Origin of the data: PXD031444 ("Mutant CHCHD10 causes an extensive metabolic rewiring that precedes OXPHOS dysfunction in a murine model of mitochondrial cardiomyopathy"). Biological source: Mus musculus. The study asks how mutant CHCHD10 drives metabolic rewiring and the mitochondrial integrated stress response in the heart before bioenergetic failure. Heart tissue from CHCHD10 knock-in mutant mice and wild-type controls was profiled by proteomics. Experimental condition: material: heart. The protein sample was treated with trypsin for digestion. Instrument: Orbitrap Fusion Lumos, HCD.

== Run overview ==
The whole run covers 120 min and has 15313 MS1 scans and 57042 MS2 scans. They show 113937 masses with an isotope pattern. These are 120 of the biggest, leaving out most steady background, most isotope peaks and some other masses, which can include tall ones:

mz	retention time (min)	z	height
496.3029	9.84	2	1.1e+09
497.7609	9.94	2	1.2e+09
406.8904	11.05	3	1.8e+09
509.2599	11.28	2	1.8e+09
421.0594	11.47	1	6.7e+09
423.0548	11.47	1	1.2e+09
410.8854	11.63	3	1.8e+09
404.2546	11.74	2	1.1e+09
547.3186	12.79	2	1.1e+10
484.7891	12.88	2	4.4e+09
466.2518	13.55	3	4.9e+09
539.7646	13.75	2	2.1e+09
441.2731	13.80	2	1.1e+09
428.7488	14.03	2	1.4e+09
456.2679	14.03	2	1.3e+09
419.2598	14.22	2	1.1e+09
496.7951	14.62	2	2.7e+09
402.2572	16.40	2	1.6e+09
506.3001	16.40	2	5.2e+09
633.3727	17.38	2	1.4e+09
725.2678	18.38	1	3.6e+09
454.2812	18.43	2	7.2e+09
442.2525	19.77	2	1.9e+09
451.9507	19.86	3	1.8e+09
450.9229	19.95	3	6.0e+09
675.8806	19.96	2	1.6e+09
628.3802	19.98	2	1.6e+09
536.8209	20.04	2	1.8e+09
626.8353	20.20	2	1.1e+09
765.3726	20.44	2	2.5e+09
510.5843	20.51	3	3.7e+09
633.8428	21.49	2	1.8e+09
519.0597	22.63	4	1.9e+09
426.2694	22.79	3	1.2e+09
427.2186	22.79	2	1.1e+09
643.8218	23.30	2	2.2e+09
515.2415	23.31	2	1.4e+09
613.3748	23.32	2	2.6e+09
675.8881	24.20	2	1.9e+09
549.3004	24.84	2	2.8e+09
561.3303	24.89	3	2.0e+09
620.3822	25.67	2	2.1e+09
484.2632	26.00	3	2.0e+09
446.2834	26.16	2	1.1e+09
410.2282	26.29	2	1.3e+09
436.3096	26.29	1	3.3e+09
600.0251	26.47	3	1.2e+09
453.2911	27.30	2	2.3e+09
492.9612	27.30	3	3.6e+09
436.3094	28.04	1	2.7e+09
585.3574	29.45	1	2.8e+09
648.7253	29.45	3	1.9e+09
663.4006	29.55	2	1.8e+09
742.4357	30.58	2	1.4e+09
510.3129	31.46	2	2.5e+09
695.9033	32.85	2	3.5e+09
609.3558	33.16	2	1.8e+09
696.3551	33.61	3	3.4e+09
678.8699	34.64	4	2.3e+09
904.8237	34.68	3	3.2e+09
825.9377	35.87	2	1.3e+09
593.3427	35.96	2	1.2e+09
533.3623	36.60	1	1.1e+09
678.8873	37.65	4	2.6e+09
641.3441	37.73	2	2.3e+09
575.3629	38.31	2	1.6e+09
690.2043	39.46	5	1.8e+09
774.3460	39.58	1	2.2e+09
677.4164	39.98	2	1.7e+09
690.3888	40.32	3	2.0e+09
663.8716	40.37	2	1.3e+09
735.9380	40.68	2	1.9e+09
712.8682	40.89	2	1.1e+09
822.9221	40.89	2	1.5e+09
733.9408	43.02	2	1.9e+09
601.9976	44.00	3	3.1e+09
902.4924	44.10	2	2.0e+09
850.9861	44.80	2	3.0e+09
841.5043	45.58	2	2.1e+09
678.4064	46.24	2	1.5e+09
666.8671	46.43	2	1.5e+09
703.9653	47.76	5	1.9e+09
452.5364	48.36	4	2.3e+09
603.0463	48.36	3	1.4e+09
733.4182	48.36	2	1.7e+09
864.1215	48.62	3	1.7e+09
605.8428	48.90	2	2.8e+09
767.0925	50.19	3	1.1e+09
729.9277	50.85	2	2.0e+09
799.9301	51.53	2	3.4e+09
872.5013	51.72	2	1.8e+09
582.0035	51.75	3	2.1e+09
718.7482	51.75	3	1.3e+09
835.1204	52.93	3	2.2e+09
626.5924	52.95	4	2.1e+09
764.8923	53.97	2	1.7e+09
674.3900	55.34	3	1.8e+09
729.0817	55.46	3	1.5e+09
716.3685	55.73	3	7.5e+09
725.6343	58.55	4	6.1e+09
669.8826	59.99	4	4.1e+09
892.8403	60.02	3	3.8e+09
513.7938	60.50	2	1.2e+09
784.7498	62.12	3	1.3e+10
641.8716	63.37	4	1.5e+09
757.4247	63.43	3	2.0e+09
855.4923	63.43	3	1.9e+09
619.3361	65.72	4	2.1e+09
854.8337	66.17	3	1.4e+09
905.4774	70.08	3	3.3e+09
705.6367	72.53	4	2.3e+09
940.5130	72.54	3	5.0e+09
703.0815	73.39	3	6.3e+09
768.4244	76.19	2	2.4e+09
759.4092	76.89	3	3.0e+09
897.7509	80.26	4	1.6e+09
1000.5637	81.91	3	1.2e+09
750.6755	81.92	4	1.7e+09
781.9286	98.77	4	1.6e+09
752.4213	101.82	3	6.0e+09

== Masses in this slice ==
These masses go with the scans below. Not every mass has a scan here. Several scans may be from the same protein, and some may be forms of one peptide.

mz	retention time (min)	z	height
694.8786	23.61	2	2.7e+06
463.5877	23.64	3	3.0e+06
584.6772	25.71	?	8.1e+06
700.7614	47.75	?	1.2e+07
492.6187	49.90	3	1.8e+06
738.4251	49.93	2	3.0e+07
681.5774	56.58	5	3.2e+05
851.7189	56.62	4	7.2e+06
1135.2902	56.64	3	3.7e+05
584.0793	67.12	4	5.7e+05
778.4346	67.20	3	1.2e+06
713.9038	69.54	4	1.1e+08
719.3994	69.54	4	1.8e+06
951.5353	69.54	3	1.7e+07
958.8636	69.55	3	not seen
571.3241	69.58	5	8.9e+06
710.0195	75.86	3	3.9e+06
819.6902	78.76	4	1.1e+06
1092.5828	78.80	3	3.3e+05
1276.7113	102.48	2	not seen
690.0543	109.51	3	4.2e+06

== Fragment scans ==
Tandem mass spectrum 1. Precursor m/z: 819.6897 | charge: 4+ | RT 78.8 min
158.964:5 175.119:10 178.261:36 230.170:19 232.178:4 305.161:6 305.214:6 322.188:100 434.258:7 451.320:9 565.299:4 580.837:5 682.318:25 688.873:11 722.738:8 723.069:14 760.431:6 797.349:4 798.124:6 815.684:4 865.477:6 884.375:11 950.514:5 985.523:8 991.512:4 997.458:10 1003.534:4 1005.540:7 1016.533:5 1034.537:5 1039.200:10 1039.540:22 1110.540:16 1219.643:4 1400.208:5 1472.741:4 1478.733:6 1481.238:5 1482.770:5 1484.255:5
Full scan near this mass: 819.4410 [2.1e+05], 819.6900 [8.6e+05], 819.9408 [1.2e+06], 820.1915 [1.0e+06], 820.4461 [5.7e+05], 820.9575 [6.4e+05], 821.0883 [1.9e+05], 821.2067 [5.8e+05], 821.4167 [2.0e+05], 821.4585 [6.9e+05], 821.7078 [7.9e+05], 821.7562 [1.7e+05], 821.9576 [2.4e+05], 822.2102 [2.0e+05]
Peak annotations: 175.119: y(1), 322.188: y(2), 682.318: y(6), 797.349: y(7), 884.375: y(8), 997.458: y(9), 1110.540: y(10), 950.514: y(14)++, 434.258: b(1), 565.299: b(2), 580.837: b(4)++, 688.873: b(6)++, 722.738: b(10)+++, 760.431: b(11)+++, 798.124: b(12)+++, 865.477: b(14)+++, 985.523: b(18)+++, 1034.537: b(19)+++, 305.161: y(2)-NH3, 305.214: cleaved tag, 723.069: b(10)+++ iso1
Match: [TMTpro]-EMYK[TMTpro]TDLEK[TMTpro]DIISDTSGDFR
Reliability: very strong
From: Annexin A2 (Anxa2, P07356)

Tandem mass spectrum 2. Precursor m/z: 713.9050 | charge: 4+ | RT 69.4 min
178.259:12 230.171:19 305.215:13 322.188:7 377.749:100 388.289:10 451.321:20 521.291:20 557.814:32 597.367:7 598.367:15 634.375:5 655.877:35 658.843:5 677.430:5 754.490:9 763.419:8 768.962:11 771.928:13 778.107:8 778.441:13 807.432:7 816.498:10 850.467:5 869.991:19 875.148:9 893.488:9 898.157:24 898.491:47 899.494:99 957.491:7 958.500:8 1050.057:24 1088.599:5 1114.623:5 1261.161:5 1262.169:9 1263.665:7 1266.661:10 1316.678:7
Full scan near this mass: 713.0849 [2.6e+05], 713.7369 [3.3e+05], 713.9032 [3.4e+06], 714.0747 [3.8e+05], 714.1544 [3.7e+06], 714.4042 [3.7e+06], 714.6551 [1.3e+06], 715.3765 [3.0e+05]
Peak annotations: 451.321: y(1), 754.490: y(3), 377.749: y(3)++, 1114.623: y(7), 557.814: y(7)++, 1316.678: y(9), 658.843: y(9)++, 771.928: y(11)++, 778.107: y(15)+++, 521.291: b(2), 634.375: b(3), 763.419: b(4), 598.367: b(5)++, 655.877: b(6)++, 768.962: b(8)++, 869.991: b(10)++, 1050.057: b(14)++, 305.215: cleaved tag, 778.441: y(15)+++ iso1
Match: [TMTpro]-TDLEK[TMTpro]DIISDTSGDFRK[TMTpro]
Reliability: very strong
From: Annexin A2 (Anxa2, P07356)

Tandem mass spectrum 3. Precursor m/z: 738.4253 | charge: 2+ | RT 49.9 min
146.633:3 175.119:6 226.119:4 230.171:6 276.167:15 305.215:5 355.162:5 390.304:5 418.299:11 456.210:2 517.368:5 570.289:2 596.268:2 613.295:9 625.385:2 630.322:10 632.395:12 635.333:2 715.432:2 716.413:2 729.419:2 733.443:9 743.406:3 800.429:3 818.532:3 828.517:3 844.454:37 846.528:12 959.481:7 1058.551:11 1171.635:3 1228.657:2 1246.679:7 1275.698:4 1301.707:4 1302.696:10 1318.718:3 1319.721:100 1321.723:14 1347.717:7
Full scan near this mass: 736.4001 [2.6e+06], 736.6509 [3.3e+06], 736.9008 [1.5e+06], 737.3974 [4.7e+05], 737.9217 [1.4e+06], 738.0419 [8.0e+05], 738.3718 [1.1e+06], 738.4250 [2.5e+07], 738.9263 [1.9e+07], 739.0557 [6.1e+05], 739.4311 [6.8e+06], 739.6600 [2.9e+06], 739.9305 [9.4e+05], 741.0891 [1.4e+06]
Peak annotations: 175.119: y(1), 276.167: y(2), 630.322: y(5), 743.406: y(6), 844.454: y(7), 959.481: y(8), 1058.551: y(9), 418.299: b(1), 517.368: b(2), 632.395: b(3), 733.443: b(4), 846.528: b(5), 613.295: y(5)-NH3, 715.432: b(4)-H2O, 828.517: b(5)-H2O, 390.304: a(1), 818.532: a(5), 729.419: p-H2O++, 226.119: internal PQ, 355.162: internal PQE, 456.210: internal PQET, 305.215: cleaved tag
Match: [TMTpro]-LVDTLPQETR
Reliability: very strong
From: Uteroglobin (Scgb1a1, Q06318)

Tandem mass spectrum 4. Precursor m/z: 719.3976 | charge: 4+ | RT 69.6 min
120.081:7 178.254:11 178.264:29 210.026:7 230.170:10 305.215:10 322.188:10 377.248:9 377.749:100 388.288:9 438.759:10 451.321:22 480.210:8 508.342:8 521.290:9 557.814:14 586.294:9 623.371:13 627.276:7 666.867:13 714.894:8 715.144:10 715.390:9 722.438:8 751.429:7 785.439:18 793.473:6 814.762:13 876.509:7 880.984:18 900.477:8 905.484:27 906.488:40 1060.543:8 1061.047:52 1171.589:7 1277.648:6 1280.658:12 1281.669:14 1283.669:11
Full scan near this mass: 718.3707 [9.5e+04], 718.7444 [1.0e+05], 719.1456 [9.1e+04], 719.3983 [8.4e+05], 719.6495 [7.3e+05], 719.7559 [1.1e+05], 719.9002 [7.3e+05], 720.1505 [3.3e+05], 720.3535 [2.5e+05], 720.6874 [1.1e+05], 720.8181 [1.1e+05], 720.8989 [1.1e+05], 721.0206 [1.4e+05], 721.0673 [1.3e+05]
Peak annotations: 451.321: y(1), 377.749: y(3)++, 557.814: y(7)++, 715.390: y(10)++, 785.439: y(15)+++, 521.290: b(2), 666.867: b(6)++, 880.984: b(10)++, 1061.047: b(14)++, 714.894: p-H2O++++, 715.144: p-NH3++++, 120.081: immonium F, 305.215: cleaved tag
Match: [TMTpro]-TDLEK[TMTpro]DIISDTSGDFRK[TMTpro] + a sodium ion in place of a proton (+21.982 Da) (site open)
Reliability: weak
From: Annexin A2 (Anxa2, P07356), if the peptide is right

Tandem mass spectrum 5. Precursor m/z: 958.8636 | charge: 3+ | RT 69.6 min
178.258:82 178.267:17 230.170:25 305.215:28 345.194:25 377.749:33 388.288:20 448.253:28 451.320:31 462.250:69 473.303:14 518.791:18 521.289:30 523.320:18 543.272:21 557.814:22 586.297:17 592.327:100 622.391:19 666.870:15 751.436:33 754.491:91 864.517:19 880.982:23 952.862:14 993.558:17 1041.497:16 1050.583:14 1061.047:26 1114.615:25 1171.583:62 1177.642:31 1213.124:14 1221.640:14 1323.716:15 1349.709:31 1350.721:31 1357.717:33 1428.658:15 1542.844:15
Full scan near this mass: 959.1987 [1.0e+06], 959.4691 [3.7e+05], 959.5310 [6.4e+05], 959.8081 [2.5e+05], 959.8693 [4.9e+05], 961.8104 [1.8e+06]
Peak annotations: 451.320: y(1), 754.491: y(3), 377.749: y(3)++, 1114.615: y(7), 557.814: y(7)++, 1542.844: y(11), 1177.642: y(15)++, 521.289: b(2), 666.870: b(6)++, 880.982: b(10)++, 1061.047: b(14)++, 952.862: p-H2O+++, 305.215: cleaved tag
Match: [TMTpro]-TDLEK[TMTpro]DIISDTSGDFRK[TMTpro] and a sodium ion in place of a proton (+21.982 Da), position not fixed by the fragments
Reliability: weak
From: Annexin A2 (Anxa2, P07356), if the peptide is right

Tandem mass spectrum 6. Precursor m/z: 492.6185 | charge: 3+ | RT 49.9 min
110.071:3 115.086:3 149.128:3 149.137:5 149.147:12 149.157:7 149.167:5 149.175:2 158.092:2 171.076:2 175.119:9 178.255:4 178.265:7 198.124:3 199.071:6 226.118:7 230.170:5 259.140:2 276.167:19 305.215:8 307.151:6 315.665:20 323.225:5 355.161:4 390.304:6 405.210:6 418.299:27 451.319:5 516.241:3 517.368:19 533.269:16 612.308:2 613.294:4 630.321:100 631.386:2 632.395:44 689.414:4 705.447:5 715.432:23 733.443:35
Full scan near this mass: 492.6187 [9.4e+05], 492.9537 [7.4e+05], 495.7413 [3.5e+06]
The same neutral mass as scan 3, at another charge and at about the same time. Shared peaks include scan 3's b(1), b(2), b(3), b(4), y(1), y(2) and y(5).
Peak annotations: 175.119: y(1), 276.167: y(2), 405.210: y(3), 533.269: y(4), 630.321: y(5), 315.665: y(5)++, 418.299: b(1), 517.368: b(2), 632.395: b(3), 733.443: b(4), 158.092: y(1)-NH3, 259.140: y(2)-NH3, 516.241: y(4)-NH3, 612.308: y(5)-H2O, 613.294: y(5)-NH3, 307.151: y(5)-NH3++, 715.432: b(4)-H2O, 390.304: a(1), 705.447: a(4), 198.124: internal PQ-CO, 226.118: internal PQ, 355.161: internal PQE, 305.215: cleaved tag
Match: [TMTpro]-LVDTLPQETR
Reliability: very strong
From: Uteroglobin (Scgb1a1, Q06318)

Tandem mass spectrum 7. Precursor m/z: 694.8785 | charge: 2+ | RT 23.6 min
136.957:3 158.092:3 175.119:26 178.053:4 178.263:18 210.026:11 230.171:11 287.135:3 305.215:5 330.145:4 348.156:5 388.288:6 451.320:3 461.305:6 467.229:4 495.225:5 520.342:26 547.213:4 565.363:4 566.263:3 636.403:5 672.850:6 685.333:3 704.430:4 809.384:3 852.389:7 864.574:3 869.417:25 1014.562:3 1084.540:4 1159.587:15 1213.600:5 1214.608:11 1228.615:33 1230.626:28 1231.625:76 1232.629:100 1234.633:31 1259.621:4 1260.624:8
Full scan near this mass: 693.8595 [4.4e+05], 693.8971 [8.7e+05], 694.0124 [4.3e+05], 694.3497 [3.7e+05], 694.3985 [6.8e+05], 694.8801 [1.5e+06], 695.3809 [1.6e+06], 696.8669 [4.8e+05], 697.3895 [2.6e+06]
Peak annotations: 175.119: y(1), 685.333: y(5), 869.417: y(7), 520.342: b(2), 704.430: b(4), 1014.562: b(6), 158.092: y(1)-NH3, 287.135: y(2)-NH3, 852.389: y(7)-NH3, 305.215: cleaved tag
Match: SK[TMTpro]PSYFAER
Reliability: very strong
From: Annexin A4 (Anxa4, P97429)

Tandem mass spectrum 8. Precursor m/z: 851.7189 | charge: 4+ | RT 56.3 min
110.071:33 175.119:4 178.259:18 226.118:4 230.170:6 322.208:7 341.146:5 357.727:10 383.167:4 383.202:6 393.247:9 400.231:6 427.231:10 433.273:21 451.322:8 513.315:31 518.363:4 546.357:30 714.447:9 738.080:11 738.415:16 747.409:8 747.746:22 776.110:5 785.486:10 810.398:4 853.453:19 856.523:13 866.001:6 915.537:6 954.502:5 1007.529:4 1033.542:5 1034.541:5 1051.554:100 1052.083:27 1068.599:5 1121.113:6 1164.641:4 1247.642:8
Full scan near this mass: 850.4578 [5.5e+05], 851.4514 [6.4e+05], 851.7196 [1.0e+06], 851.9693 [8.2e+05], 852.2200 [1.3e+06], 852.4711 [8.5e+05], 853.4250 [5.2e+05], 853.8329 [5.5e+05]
Peak annotations: 175.119: y(1), 400.231: y(3), 513.315: y(4), 853.453: y(7), 427.231: y(7)++, 954.502: y(8), 1051.554: y(9), 1164.641: y(10), 433.273: b(1), 546.357: b(2), 714.447: b(4), 785.486: b(5), 856.523: b(6), 1068.599: b(8), 866.001: b(11)++, 915.537: b(12)++, 1052.083: b(15)++, 747.409: b(16)+++, 383.202: y(3)-NH3, 1033.542: y(9)-H2O, 518.363: a(2), 226.118: internal PQ, 341.146: internal PQD, 110.071: immonium H, 1034.541: y(9)-H2O iso1
Match: [TMTpro]-QLPAAAPDK[TMTpro]TEVTGDHIPTPQDLPQR
Reliability: very strong
From: cAMP-regulated phosphoprotein 19 (Arpp19, P56212)

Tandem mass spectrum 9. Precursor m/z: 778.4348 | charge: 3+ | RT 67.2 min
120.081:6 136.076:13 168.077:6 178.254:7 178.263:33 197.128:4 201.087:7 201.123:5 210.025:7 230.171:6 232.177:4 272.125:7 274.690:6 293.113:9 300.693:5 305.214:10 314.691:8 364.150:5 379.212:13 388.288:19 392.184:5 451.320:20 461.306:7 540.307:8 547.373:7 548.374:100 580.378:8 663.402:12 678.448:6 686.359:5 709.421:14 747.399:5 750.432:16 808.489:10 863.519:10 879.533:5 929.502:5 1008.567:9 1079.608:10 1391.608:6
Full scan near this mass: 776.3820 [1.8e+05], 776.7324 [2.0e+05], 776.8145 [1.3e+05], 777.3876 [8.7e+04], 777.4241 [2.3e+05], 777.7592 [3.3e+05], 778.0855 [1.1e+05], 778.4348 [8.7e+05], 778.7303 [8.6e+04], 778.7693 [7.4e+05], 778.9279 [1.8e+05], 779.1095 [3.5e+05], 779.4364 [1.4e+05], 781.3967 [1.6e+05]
Peak annotations: 451.320: y(1), 548.374: y(2), 274.690: y(2)++, 663.402: y(3), 750.432: y(4), 863.519: y(5), 580.378: b(2), 709.421: b(3), 808.489: b(4), 879.533: b(5), 1008.567: b(6), 1079.608: b(7), 540.307: b(7)++, 686.359: b(9)++, 201.087: internal AE, 201.123: internal LS, 272.125: internal AEA, 293.113: internal YE, 364.150: internal EAY, 392.184: internal YEV, 120.081: immonium F, 136.076: immonium Y, 305.214: cleaved tag
Match: FK[TMTpro]EVAEAYEVLSDPK[TMTpro]
Reliability: very strong
From: DnaJ homolog subfamily B member 4 (Dnajb4, Q9D832)

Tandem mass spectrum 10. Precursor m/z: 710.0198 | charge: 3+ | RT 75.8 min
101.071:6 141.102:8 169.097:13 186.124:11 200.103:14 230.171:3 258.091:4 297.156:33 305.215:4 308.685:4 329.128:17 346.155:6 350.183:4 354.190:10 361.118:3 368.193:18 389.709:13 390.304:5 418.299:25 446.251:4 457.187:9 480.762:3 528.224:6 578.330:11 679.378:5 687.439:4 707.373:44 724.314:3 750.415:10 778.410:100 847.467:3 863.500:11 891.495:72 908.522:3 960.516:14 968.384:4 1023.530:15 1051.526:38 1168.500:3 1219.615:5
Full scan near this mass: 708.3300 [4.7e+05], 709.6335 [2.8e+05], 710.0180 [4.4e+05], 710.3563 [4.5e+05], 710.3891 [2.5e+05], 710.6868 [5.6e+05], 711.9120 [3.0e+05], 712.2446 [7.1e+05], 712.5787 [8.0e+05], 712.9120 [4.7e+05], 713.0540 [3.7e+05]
Peak annotations: 724.314: y(6), 968.384: y(8), 1168.500: y(10), 418.299: b(1), 687.439: b(4), 847.467: b(5), 390.304: a(1), 305.215: cleaved tag
Match: [TMTpro]-IPTAC[Carbamidomethyl]ITVEDAEMMSR
Reliability: strong
From: Carboxypeptidase Q (Cpq, Q9WVJ3)

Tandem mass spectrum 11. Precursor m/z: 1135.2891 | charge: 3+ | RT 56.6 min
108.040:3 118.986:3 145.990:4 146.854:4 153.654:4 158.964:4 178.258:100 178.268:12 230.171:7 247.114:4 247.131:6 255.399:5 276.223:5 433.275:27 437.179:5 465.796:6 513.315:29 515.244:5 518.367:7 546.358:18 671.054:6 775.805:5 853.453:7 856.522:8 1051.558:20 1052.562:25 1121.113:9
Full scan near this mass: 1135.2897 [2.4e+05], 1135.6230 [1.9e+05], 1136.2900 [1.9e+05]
Same neutral mass as scan 8, at another charge and at about the same time. Recurring here: scan 8's b(1), b(2), b(6), y(4), y(7) and y(9).
Peak annotations: 513.315: y(4), 853.453: y(7), 1051.558: y(9), 433.275: b(1), 546.358: b(2), 856.522: b(6), 518.367: a(2), 1052.562: y(9) iso1
Match: [TMTpro]-QLPAAAPDK[TMTpro]TEVTGDHIPTPQDLPQR
Reliability: weak
From: cAMP-regulated phosphoprotein 19 (Arpp19, P56212), if the peptide is right

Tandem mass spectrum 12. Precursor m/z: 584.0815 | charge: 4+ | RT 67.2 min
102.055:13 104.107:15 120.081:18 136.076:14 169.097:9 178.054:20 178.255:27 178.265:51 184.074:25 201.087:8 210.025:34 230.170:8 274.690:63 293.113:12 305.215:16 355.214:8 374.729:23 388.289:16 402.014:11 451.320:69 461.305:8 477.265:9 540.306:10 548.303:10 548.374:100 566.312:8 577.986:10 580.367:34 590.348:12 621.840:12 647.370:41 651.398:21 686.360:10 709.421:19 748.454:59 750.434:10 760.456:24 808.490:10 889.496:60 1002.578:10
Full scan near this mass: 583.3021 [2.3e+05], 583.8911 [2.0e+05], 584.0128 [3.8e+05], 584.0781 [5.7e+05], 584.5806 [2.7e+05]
The same neutral mass as scan 9, in a different charge state and at about the same time. The peaks in common include scan 9's b(3), b(4), b(7)++, b(9)++, y(1), y(2), y(2)++ and y(4).
Peak annotations: 451.320: y(1), 548.374: y(2), 274.690: y(2)++, 750.434: y(4), 709.421: b(3), 355.214: b(3)++, 808.490: b(4), 540.306: b(7)++, 621.840: b(8)++, 686.360: b(9)++, 201.087: internal AE, 293.113: internal YE, 102.055: immonium E, 120.081: immonium F, 136.076: immonium Y, 305.215: cleaved tag
Match: FK[TMTpro]EVAEAYEVLSDPK[TMTpro]
Reliability: very strong
From: DnaJ homolog subfamily B member 4 (Dnajb4, Q9D832)

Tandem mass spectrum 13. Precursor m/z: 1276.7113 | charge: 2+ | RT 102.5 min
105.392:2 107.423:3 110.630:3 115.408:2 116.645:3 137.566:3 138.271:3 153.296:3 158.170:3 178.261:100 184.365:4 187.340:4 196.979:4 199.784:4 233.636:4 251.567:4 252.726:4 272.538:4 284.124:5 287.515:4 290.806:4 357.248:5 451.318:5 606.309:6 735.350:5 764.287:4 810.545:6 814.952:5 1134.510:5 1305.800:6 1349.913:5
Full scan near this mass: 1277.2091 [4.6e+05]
Peak annotations: 451.318: y(1), 810.545: y(4), 1305.800: y(9), 606.309: b(3), 735.350: b(4), 1134.510: b(8)
Match: [TMTpro]-EGDETPNSIPADIVFVIK[TMTpro]
Reliability: strong
From: DnaJ homolog subfamily B member 4 (Dnajb4, Q9D832)

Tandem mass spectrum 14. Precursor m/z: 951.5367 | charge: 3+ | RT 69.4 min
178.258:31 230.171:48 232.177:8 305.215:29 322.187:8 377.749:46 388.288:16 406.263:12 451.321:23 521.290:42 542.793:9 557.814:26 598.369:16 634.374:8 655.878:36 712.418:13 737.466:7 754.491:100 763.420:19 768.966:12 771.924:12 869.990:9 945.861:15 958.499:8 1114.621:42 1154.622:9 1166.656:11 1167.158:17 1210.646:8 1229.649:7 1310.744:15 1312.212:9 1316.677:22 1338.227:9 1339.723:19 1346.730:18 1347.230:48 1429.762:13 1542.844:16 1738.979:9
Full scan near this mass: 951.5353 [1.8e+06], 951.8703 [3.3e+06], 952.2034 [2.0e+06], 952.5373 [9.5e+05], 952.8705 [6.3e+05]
The same neutral mass as scan 2, in a different charge state and at about the same time. Recurring here: that scan's b(10)++, y(1), y(3), y(3)++, y(7), y(7)++, y(9) and y(11)++.
Peak annotations: 451.321: y(1), 754.491: y(3), 377.749: y(3)++, 1114.621: y(7), 557.814: y(7)++, 1229.649: y(8), 1316.677: y(9), 1429.762: y(10), 1542.844: y(11), 771.924: y(11)++, 1166.656: y(15)++, 406.263: b(1), 521.290: b(2), 634.374: b(3), 763.420: b(4), 598.369: b(5)++, 1310.744: b(6), 655.878: b(6)++, 712.418: b(7)++, 768.966: b(8)++, 1738.979: b(10), 869.990: b(10)++, 737.466: y(3)-NH3, 945.861: p-NH3+++, 305.215: cleaved tag, 1167.158: y(15)++ iso1
Match: [TMTpro]-TDLEK[TMTpro]DIISDTSGDFRK[TMTpro]
Reliability: very strong
From: Annexin A2 (Anxa2, P07356)

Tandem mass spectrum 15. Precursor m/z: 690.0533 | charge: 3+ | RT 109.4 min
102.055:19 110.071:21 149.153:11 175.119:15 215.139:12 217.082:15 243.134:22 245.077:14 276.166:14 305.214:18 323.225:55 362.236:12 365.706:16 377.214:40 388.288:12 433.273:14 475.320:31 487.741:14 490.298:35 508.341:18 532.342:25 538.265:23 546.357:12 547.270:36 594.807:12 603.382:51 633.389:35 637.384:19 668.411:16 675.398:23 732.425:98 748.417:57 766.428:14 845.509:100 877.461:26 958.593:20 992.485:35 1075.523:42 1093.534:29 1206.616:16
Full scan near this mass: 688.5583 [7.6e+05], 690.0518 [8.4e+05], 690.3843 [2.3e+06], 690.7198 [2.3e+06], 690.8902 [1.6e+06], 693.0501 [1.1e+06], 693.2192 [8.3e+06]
Peak annotations: 175.119: y(1), 362.236: b(1), 475.320: b(2), 532.342: b(3), 633.389: b(4), 748.417: b(5), 305.214: cleaved tag
Match: [TMTpro]-GLGTDDNTLIRVM[Oxidation]VSR isolated at M+1
Reliability: weak
From: Annexin A4 (Anxa4, P97429), if the peptide is right

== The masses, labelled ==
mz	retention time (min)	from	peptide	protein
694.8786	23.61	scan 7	SK[TMTpro]PSYFAER	Anxa4
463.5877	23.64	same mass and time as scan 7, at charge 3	SK[TMTpro]PSYFAER	Anxa4
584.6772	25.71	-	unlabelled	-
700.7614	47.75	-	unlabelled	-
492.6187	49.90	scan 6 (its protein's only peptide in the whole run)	[TMTpro]-LVDTLPQETR	Scgb1a1 (rests on one peptide)
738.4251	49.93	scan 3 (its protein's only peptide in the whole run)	[TMTpro]-LVDTLPQETR	Scgb1a1 (rests on one peptide)
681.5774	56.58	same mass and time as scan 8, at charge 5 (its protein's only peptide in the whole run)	[TMTpro]-QLPAAAPDK[TMTpro]TEVTGDHIPTPQDLPQR	Arpp19 (rests on one peptide)
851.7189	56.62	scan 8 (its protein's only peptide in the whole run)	[TMTpro]-QLPAAAPDK[TMTpro]TEVTGDHIPTPQDLPQR	Arpp19 (rests on one peptide)
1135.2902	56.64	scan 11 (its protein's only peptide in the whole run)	[TMTpro]-QLPAAAPDK[TMTpro]TEVTGDHIPTPQDLPQR (uncertain)	Arpp19, if the peptide is right (rests on one peptide)
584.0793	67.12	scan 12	FK[TMTpro]EVAEAYEVLSDPK[TMTpro]	Dnajb4
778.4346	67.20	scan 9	FK[TMTpro]EVAEAYEVLSDPK[TMTpro]	Dnajb4
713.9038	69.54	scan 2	[TMTpro]-TDLEK[TMTpro]DIISDTSGDFRK[TMTpro]	Anxa2
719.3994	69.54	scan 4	[TMTpro]-TDLEK[TMTpro]DIISDTSGDFRK[TMTpro] with a sodium ion in place of a proton (+21.982 Da) (unlocalised) (only a guess)	Anxa2, if the peptide is right
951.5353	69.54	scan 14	[TMTpro]-TDLEK[TMTpro]DIISDTSGDFRK[TMTpro]	Anxa2
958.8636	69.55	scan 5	[TMTpro]-TDLEK[TMTpro]DIISDTSGDFRK[TMTpro] with a sodium ion in place of a proton (+21.982 Da) (unlocalised) (only a guess)	Anxa2, if the peptide is right
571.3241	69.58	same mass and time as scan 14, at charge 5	[TMTpro]-TDLEK[TMTpro]DIISDTSGDFRK[TMTpro]	Anxa2
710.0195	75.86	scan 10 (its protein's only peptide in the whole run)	[TMTpro]-IPTAC[Carbamidomethyl]ITVEDAEMMSR	Cpq (rests on one peptide)
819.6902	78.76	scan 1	[TMTpro]-EMYK[TMTpro]TDLEK[TMTpro]DIISDTSGDFR	Anxa2
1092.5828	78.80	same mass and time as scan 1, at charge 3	[TMTpro]-EMYK[TMTpro]TDLEK[TMTpro]DIISDTSGDFR	Anxa2
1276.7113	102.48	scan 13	[TMTpro]-EGDETPNSIPADIVFVIK[TMTpro]	Dnajb4
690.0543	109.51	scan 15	[TMTpro]-GLGTDDNTLIRVM[Oxidation]VSR isolated at M+1 (uncertain)	Anxa4, if the peptide is right

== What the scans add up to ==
- Scans 1, 2 and 14: 2 peptides of Annexin A2 (Anxa2, P07356). These scans cover residues 149-169 of its 339 residues. Scans 4 and 5 may belong here too.
- Scans 9, 12 and 13: 2 peptides of DnaJ homolog subfamily B member 4 (Dnajb4, Q9D832). These scans cover residues 45-59 and 219-236 of its 337 residues.